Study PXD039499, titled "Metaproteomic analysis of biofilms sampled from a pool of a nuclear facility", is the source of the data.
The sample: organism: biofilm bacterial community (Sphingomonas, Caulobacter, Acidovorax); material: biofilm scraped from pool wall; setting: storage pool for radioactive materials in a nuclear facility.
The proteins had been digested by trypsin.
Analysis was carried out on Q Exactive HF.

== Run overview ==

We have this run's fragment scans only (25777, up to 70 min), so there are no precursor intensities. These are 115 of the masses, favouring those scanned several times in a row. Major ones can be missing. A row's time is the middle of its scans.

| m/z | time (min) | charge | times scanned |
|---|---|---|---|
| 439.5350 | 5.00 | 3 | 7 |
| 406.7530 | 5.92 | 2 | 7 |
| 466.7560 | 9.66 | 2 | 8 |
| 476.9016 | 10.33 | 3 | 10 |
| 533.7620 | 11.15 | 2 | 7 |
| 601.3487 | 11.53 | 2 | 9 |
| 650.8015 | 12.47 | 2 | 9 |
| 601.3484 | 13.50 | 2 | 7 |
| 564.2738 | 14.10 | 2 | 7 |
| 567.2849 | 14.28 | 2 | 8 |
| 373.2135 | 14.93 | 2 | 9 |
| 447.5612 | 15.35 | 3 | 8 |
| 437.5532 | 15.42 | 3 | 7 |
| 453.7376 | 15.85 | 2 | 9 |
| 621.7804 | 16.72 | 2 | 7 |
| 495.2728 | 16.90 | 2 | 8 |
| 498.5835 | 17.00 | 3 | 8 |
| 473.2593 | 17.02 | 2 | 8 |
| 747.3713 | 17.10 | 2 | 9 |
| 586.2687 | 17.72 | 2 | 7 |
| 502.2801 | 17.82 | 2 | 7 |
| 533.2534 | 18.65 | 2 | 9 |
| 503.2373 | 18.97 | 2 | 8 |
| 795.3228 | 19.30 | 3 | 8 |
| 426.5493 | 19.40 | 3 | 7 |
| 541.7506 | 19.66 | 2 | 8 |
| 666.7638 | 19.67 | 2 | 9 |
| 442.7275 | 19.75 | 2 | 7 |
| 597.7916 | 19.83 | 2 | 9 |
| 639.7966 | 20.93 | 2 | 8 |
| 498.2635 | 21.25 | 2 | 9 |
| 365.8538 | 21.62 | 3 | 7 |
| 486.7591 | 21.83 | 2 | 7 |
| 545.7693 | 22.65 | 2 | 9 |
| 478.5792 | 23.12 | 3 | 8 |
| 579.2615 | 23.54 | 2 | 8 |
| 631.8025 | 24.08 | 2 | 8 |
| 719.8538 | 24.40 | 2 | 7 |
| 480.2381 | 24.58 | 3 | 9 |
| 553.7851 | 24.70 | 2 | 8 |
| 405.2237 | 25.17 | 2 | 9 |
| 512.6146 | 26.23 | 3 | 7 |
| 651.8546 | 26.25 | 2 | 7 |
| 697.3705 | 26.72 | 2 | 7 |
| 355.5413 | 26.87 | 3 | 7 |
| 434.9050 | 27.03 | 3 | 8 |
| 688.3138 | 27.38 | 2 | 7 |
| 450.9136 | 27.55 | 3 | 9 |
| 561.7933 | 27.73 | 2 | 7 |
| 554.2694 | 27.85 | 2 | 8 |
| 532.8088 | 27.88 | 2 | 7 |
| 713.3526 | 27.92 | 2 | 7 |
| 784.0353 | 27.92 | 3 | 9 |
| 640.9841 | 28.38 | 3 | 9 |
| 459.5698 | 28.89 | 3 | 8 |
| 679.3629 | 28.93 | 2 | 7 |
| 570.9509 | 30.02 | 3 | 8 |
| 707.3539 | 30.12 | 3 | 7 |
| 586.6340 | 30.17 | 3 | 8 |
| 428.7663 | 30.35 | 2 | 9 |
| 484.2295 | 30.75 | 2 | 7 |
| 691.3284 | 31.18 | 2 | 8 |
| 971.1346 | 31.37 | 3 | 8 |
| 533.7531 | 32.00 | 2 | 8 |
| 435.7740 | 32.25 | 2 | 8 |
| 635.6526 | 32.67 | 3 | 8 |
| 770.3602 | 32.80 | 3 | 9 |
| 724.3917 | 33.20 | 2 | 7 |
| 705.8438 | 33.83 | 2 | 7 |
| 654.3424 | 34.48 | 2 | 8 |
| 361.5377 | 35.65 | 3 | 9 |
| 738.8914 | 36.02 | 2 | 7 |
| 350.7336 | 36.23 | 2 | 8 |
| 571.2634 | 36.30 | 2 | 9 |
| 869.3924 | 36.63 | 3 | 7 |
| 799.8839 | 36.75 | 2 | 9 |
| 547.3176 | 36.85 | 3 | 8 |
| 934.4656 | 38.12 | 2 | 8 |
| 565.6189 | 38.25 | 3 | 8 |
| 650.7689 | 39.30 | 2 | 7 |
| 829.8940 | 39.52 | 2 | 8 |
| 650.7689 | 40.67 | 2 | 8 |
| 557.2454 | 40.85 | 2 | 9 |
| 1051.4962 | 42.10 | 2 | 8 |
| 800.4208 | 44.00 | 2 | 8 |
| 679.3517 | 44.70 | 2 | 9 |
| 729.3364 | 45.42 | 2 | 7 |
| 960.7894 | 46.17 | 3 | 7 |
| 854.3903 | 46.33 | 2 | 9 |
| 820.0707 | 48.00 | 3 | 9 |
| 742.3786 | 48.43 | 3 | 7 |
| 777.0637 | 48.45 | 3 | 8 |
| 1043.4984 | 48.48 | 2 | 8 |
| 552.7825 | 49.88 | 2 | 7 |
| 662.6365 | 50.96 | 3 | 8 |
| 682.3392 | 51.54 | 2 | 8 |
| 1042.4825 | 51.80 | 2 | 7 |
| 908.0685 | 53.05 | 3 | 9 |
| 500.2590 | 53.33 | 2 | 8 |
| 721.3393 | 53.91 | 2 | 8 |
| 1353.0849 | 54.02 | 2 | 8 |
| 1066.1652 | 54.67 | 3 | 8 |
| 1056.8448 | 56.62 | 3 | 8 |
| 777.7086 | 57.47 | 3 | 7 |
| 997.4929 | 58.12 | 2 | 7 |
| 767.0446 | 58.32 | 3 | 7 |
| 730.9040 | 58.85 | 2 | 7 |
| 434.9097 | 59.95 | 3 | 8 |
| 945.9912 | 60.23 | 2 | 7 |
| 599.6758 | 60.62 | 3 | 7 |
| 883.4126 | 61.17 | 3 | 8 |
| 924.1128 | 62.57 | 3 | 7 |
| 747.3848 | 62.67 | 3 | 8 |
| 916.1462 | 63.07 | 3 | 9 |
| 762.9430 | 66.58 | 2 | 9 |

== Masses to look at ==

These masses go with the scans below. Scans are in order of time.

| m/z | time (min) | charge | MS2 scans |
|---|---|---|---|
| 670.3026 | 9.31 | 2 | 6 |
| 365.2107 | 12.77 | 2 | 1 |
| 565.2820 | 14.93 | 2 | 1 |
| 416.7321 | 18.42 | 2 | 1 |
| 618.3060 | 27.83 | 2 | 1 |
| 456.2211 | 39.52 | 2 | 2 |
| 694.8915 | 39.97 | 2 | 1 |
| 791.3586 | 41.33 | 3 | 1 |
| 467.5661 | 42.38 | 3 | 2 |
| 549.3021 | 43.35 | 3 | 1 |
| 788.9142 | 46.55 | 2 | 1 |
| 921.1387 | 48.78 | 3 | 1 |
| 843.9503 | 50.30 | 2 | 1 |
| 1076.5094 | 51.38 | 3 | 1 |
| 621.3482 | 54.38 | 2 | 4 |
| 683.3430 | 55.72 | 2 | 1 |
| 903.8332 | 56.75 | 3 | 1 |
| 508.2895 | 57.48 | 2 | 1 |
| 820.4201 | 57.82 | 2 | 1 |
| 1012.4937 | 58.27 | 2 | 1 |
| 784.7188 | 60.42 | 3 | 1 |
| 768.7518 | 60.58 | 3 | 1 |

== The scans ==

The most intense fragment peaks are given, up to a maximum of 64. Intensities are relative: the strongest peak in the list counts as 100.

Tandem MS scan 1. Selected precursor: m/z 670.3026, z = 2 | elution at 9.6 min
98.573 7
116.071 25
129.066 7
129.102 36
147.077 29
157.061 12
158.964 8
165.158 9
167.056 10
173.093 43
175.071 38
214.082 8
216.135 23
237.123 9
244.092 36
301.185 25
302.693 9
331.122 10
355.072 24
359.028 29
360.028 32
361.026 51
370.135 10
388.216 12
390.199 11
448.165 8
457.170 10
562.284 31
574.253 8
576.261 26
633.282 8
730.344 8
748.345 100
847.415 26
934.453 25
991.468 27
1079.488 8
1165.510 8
Proposed sequence: none found

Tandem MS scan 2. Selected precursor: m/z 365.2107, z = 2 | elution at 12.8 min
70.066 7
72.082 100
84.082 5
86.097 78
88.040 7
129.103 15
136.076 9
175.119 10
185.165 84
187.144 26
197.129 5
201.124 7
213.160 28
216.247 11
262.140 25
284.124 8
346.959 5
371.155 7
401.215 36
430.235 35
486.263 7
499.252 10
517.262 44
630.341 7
Proposed sequence: VLSPADK 80% / anything else 20%
Peaks accounted for: 262.140 (y2), 430.235 (y4), 517.262 (y5), 630.341 (y6), 213.160 (b2), 129.103 (y1-H2O), 499.252 (y5-H2O), 185.165 (a2), 201.124 (internal LS), 284.124 (internal PAD), 371.155 (internal SPAD), 70.066 (immonium P), 72.082 (immonium V), 84.082 (immonium K-NH3), 86.097 (immonium L/I), 88.040 (immonium D)

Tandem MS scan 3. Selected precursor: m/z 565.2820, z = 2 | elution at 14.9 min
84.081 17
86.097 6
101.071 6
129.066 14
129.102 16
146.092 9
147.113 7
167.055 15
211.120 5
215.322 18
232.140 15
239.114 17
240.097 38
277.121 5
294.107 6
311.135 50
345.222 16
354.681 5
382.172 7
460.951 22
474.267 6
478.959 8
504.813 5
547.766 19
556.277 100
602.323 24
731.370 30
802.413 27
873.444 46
Proposed sequence: QQAAEQELGR 99%
Peaks accounted for: 232.140 (y2), 345.222 (y3), 474.267 (y4), 602.323 (y5), 731.370 (y6), 802.413 (y7), 873.444 (y8), 239.114 (b2-H2O), 240.097 (b2-NH3), 311.135 (b3-NH3), 382.172 (b4-NH3), 101.071 (a1), 556.277 (prec-H2O++), 86.097 (immonium L/I)

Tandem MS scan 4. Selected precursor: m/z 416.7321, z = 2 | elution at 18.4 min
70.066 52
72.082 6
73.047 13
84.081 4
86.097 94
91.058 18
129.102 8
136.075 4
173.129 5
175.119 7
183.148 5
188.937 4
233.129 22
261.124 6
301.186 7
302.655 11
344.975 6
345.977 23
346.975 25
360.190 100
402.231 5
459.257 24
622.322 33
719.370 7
Proposed sequence: IPYGTGPK 95%
Peaks accounted for: 301.186 (y3), 402.231 (y4), 459.257 (y5), 622.322 (y6), 719.370 (y7), 360.190 (y7++), 129.102 (y1-H2O), 302.655 (y6-H2O++), 183.148 (a2), 233.129 (internal PY-CO), 261.124 (internal PY), 70.066 (immonium P), 84.081 (immonium K-NH3), 86.097 (immonium L/I), 136.075 (immonium Y)

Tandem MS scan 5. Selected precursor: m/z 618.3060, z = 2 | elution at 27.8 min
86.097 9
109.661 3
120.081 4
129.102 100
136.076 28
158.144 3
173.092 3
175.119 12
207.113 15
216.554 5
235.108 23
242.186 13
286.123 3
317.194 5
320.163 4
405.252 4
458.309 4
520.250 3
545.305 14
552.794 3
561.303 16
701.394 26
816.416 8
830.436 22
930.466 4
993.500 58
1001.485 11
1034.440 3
Proposed sequence: YAANDGVIDAAR 99%
Peaks accounted for: 175.119 (y1), 317.194 (y3), 545.305 (y5), 701.394 (y7), 816.416 (y8), 930.466 (y9), 235.108 (b2), 207.113 (a2), 86.097 (immonium L/I), 136.076 (immonium Y)

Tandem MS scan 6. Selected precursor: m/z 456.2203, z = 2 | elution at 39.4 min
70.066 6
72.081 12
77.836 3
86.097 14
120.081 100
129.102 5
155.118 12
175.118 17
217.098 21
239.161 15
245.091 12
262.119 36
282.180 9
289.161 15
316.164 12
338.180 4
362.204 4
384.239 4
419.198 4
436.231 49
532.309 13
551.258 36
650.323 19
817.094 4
Proposed sequence: FNVDFGGR 98%
Peaks accounted for: 175.118 (y1), 289.161 (y3), 436.231 (y4), 551.258 (y5), 650.323 (y6), 262.119 (b2), 419.198 (y4-NH3), 245.091 (b2-NH3), 72.081 (immonium V), 120.081 (immonium F)

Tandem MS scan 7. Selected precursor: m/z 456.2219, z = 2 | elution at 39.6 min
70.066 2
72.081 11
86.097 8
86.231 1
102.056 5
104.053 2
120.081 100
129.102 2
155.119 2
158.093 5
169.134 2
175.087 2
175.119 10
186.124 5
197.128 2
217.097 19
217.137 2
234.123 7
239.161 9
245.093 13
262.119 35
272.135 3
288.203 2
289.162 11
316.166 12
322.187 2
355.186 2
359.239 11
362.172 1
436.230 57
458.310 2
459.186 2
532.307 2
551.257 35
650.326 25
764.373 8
The same precursor as scan 6 and at about the same time. The peaks in common include that scan's b2, y1, y3, y4, y5 and y6.
Proposed sequence: FNVDFGGR 99%
Peaks accounted for: 175.119 (y1), 289.162 (y3), 436.230 (y4), 551.257 (y5), 650.326 (y6), 764.373 (y7), 262.119 (b2), 158.093 (y1-NH3), 272.135 (y3-NH3), 245.093 (b2-NH3), 459.186 (b4-NH3), 234.123 (a2), 362.172 (internal VDF), 72.081 (immonium V), 120.081 (immonium F)

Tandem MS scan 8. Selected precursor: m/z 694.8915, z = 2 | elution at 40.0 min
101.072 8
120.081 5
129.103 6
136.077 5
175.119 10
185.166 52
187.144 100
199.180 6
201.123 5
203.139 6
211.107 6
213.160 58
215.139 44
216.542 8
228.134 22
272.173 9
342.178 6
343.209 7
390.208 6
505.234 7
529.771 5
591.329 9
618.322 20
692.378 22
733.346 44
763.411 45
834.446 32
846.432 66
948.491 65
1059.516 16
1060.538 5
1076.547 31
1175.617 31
Proposed sequence: LVVQNAATTFAPR as its M+1 isotope 99%
Peaks accounted for: 175.119 (y1), 272.173 (y2), 343.209 (y3), 591.329 (y5), 692.378 (y6), 763.411 (y7), 834.446 (y8), 948.491 (y9), 1076.547 (y10), 1175.617 (y11), 213.160 (b2), 1059.516 (y10-NH3), 529.771 (y10-H2O++), 185.166 (a2), 228.134 (internal VQ), 342.178 (internal VQN), 101.072 (immonium Q), 120.081 (immonium F)

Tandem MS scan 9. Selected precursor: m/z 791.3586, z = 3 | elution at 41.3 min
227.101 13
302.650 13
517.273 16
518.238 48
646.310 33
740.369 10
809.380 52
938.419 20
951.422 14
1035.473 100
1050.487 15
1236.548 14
Proposed sequence: MLDEHPDLVEGTPEYEEAAAR 90%
Peaks accounted for: 517.273 (y5), 646.310 (y6), 809.380 (y7), 938.419 (y8), 1035.473 (y9), 518.238 (y9++), 951.422 (b8), 1050.487 (b9), 1236.548 (b11), 227.101 (internal PE)

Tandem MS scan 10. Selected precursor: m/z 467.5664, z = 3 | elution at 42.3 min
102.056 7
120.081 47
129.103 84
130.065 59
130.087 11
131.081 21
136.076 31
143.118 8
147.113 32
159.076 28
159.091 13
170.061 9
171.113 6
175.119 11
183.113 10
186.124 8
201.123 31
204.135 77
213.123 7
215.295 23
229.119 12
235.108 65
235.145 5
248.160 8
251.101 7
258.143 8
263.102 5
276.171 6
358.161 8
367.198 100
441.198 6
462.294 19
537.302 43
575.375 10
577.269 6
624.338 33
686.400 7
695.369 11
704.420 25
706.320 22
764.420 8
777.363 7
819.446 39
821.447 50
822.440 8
Proposed sequence: DFKWEASAVYGK 99%
Peaks accounted for: 147.113 (y1), 204.135 (y2), 367.198 (y3), 537.302 (y5), 624.338 (y6), 695.369 (y7), 263.102 (b2), 577.269 (b4), 706.320 (b5), 777.363 (b6), 129.103 (y1-H2O), 130.087 (y1-NH3), 186.124 (y2-H2O), 235.108 (a2), 131.081 (internal AS-CO), 143.118 (internal AV-CO), 159.076 (internal AS), 171.113 (internal AV), 258.143 (internal SAV), 276.171 (internal FK), 102.056 (immonium E), 120.081 (immonium F), 136.076 (immonium Y), 159.091 (immonium W)

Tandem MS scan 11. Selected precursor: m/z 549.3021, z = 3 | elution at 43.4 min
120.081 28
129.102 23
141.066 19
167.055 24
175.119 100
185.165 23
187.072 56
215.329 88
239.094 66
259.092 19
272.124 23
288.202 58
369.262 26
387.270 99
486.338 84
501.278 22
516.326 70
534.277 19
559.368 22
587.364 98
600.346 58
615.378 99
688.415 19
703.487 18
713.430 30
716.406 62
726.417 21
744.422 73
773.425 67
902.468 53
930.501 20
Proposed sequence: RVLFAEGEEEVVLR 99%
Peaks accounted for: 175.119 (y1), 288.202 (y2), 387.270 (y3), 486.338 (y4), 615.378 (y5), 744.422 (y6), 369.262 (b3), 516.326 (b4), 587.364 (b5), 716.406 (b6), 773.425 (b7), 902.468 (b8), 726.417 (y6-H2O), 559.368 (a5), 688.415 (a6), 187.072 (internal EG), 259.092 (internal EE)

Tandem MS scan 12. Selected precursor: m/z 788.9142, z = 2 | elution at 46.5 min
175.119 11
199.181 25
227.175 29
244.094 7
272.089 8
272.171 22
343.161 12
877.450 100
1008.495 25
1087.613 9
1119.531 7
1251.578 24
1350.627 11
Proposed sequence: LIVDQMPSYGVAQR 90%
Peaks accounted for: 175.119 (y1), 877.450 (y8), 1008.495 (y9), 1251.578 (y11), 227.175 (b2), 1119.531 (y10-NH3), 199.181 (a2), 244.094 (internal DQ), 343.161 (internal VDQ)

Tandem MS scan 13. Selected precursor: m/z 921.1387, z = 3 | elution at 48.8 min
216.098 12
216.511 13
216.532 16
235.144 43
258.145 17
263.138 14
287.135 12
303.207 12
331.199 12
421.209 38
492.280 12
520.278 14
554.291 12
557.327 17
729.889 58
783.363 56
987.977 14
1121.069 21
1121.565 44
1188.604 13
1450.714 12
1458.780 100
Proposed sequence: YVSGLPVASGAAGGDPGPYTAHGVYLGVK as its M+1 isotope 60% / anything else 40%
Peaks accounted for: 303.207 (y3), 1458.780 (y14), 729.889 (y14++), 1121.069 (y24++), 263.138 (b2), 520.278 (b5), 331.199 (y6-NH3++), 235.144 (a2), 492.280 (a5), 216.098 (internal ASG), 258.145 (internal SGL), 287.135 (internal ASGA), 1121.565 (y24++ M+1)

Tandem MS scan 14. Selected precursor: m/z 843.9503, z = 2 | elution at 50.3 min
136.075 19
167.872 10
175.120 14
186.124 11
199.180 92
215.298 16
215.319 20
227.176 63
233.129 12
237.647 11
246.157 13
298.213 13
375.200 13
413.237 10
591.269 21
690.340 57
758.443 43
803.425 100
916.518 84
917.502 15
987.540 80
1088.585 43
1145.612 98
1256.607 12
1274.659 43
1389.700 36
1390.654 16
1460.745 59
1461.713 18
Proposed sequence: LLADEGTAIIVTDEAR 99%
Peaks accounted for: 175.120 (y1), 246.157 (y2), 375.200 (y3), 591.269 (y5), 690.340 (y6), 803.425 (y7), 916.518 (y8), 987.540 (y9), 1088.585 (y10), 1145.612 (y11), 1274.659 (y12), 1389.700 (y13), 1460.745 (y14), 227.176 (b2), 298.213 (b3), 413.237 (b4), 199.180 (a2)

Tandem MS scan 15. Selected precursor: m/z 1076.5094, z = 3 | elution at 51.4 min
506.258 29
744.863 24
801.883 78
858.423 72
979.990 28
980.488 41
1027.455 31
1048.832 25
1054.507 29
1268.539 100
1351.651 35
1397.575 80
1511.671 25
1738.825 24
Proposed sequence: unknown

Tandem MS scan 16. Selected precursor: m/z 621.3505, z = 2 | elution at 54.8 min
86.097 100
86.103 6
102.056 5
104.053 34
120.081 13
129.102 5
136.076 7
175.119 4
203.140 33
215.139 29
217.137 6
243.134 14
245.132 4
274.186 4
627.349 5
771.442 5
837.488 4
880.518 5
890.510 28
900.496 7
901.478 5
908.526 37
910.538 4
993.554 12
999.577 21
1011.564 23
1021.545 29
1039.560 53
Proposed sequence: ELVERPLAMLA 99%
Peaks accounted for: 203.140 (y2), 771.442 (y7), 900.496 (y8), 999.577 (y9), 243.134 (b2), 627.349 (b5), 837.488 (b7), 908.526 (b8), 1039.560 (b9), 890.510 (b8-H2O), 1021.545 (b9-H2O), 102.056 (a1), 215.139 (a2), 1011.564 (a9), 217.137 (internal ML-CO), 245.132 (internal ML), 86.097 (immonium L/I), 104.053 (immonium M)

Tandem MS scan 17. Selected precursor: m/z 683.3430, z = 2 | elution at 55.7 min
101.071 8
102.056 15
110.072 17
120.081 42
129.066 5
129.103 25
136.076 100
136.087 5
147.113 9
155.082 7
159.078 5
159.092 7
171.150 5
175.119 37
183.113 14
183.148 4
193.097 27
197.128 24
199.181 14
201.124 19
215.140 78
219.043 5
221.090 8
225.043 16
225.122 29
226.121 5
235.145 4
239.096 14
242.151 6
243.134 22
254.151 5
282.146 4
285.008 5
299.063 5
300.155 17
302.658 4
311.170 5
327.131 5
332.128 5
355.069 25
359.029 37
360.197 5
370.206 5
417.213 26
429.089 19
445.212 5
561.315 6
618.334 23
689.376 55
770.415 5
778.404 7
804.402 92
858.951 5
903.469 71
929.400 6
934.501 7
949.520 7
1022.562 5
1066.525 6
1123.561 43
Proposed sequence: ELGYVDAGSLWR 99%
Peaks accounted for: 175.119 (y1), 561.315 (y4), 618.334 (y5), 689.376 (y6), 804.402 (y7), 903.469 (y8), 1066.525 (y9), 1123.561 (y10), 243.134 (b2), 300.155 (b3), 225.122 (b2-H2O), 282.146 (b3-H2O), 445.212 (b4-H2O), 102.056 (a1), 215.140 (a2), 101.071 (internal AG-CO), 129.066 (internal AG), 183.113 (internal SL-H2O), 193.097 (internal GY-CO), 201.124 (internal SL), 221.090 (internal GY), 136.076 (immonium Y), 159.092 (immonium W)

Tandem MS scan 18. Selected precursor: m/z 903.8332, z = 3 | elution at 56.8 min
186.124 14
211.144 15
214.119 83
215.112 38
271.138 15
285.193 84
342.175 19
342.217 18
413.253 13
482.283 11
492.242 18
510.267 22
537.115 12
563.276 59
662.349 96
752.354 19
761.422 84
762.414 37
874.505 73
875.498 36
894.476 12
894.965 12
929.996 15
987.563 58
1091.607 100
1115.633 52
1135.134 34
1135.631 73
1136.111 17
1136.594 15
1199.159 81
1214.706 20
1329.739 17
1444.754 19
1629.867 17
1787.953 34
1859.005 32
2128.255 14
Proposed sequence: VGGVGASPLLAGTGKDDVQLLVVATSER 99%
Peaks accounted for: 492.242 (y4), 563.276 (y5), 662.349 (y6), 761.422 (y7), 874.505 (y8), 1115.633 (y10), 1214.706 (y11), 1329.739 (y12), 1444.754 (y13), 1629.867 (y15), 1787.953 (y17), 894.476 (y17++), 1859.005 (y18), 929.996 (y18++), 1091.607 (y21++), 1135.134 (y22++), 1199.159 (y24++), 214.119 (b3), 510.267 (b7-H2O), 186.124 (a3), 211.144 (internal PL), 271.138 (internal GGVG), 1135.631 (y22++ M+1)

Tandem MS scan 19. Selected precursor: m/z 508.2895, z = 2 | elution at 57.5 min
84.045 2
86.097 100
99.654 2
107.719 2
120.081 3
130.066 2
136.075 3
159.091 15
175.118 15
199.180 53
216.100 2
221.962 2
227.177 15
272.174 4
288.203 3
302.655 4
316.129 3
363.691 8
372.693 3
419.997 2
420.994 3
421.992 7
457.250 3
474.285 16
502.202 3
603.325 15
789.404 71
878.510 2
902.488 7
Proposed sequence: IIWEWIR 99%
Peaks accounted for: 175.118 (y1), 288.203 (y2), 474.285 (y3), 603.325 (y4), 789.404 (y5), 902.488 (y6), 227.177 (b2), 199.180 (a2), 316.129 (internal WE), 84.045 (immonium E-H2O), 86.097 (immonium L/I), 159.091 (immonium W)

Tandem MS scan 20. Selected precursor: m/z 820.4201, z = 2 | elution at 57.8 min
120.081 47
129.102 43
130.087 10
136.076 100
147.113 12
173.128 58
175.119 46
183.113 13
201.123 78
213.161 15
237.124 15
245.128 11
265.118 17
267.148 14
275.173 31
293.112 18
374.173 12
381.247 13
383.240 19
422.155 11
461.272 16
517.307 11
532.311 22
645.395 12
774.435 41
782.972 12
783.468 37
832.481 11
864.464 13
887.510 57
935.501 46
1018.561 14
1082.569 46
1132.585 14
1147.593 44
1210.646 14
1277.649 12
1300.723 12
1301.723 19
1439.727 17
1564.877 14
Proposed sequence: VTYEEMLELASVGAK 99%
Peaks accounted for: 147.113 (y1), 275.173 (y3), 461.272 (y5), 532.311 (y6), 645.395 (y7), 774.435 (y8), 887.510 (y9), 1018.561 (y10), 1147.593 (y11), 1439.727 (y13), 201.123 (b2), 129.102 (y1-H2O), 130.087 (y1-NH3), 183.113 (b2-H2O), 173.128 (a2), 237.124 (internal TY-CO), 265.118 (internal TY), 293.112 (internal YE), 374.173 (internal EML), 422.155 (internal YEE), 136.076 (immonium Y)

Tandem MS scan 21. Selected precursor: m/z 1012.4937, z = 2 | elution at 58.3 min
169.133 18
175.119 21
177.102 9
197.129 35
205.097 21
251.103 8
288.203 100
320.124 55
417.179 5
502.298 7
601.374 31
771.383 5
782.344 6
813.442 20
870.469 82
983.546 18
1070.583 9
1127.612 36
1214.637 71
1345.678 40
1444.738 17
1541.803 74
Proposed sequence: GFDYPVMSGSIGPDVVDIR 99%
Peaks accounted for: 175.119 (y1), 288.203 (y2), 502.298 (y4), 813.442 (y7), 870.469 (y8), 983.546 (y9), 1070.583 (y10), 1127.612 (y11), 1214.637 (y12), 1345.678 (y13), 1444.738 (y14), 1541.803 (y15), 205.097 (b2), 320.124 (b3), 177.102 (a2), 169.133 (internal PV-CO), 197.129 (internal PV)

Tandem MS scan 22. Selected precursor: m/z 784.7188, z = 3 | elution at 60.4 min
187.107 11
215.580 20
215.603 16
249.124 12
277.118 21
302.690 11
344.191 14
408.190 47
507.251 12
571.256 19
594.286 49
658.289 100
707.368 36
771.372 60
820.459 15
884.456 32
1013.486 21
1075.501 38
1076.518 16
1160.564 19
Proposed sequence: IGTTYAVNADSVFELLSYNM[Oxidation]K 90%
Peaks accounted for: 408.190 (y3), 571.256 (y4), 658.289 (y5), 771.372 (y6), 884.456 (y7), 1013.486 (y8), 507.251 (y8++), 1160.564 (y9), 277.118 (y2-NH3), 344.191 (y3-CH4SO), 594.286 (y5-CH4SO), 707.368 (y6-CH4SO), 820.459 (y7-CH4SO), 1075.501 (b11-H2O), 187.107 (internal SV)

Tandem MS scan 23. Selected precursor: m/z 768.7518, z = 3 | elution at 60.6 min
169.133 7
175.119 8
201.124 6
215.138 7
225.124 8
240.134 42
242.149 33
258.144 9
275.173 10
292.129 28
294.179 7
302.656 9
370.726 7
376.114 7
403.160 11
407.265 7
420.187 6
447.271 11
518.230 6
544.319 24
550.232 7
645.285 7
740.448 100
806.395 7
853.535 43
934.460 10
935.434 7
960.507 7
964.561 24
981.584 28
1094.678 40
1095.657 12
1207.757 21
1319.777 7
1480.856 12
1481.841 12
Proposed sequence: GSLQYQFGSELLQLPVHLFK 99%
Peaks accounted for: 294.179 (y2), 407.265 (y3), 544.319 (y4), 740.448 (y6), 370.726 (y6++), 853.535 (y7), 981.584 (y8), 1094.678 (y9), 1207.757 (y10), 1480.856 (y13), 258.144 (b3), 964.561 (y8-NH3), 1319.777 (y11-NH3), 240.134 (b3-H2O), 806.395 (b7-H2O), 201.124 (internal SL), 242.149 (internal LQ), 292.129 (internal QY), 420.187 (internal QYQ), 447.271 (internal LPVH)

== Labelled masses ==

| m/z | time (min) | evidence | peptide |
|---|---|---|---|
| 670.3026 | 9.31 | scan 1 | not assigned |
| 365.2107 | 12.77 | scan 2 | VLSPADK (uncertain) |
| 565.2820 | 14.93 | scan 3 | QQAAEQELGR |
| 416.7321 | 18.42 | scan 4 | IPYGTGPK |
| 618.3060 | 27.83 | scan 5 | YAANDGVIDAAR |
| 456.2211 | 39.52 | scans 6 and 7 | FNVDFGGR |
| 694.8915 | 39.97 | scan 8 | LVVQNAATTFAPR as its M+1 isotope |
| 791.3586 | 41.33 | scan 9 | MLDEHPDLVEGTPEYEEAAAR |
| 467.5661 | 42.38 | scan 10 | DFKWEASAVYGK |
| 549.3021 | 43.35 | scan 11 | RVLFAEGEEEVVLR |
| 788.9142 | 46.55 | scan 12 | LIVDQMPSYGVAQR |
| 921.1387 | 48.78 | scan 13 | YVSGLPVASGAAGGDPGPYTAHGVYLGVK as its M+1 isotope (uncertain) |
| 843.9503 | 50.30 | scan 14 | LLADEGTAIIVTDEAR |
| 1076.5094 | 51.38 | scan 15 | not assigned |
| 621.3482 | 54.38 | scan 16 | ELVERPLAMLA |
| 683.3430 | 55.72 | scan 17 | ELGYVDAGSLWR |
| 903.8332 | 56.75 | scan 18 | VGGVGASPLLAGTGKDDVQLLVVATSER |
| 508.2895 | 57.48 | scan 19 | IIWEWIR |
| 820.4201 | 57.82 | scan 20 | VTYEEMLELASVGAK |
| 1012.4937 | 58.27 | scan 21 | GFDYPVMSGSIGPDVVDIR |
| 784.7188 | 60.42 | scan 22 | IGTTYAVNADSVFELLSYNM[Oxidation]K |
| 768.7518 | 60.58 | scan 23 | GSLQYQFGSELLQLPVHLFK |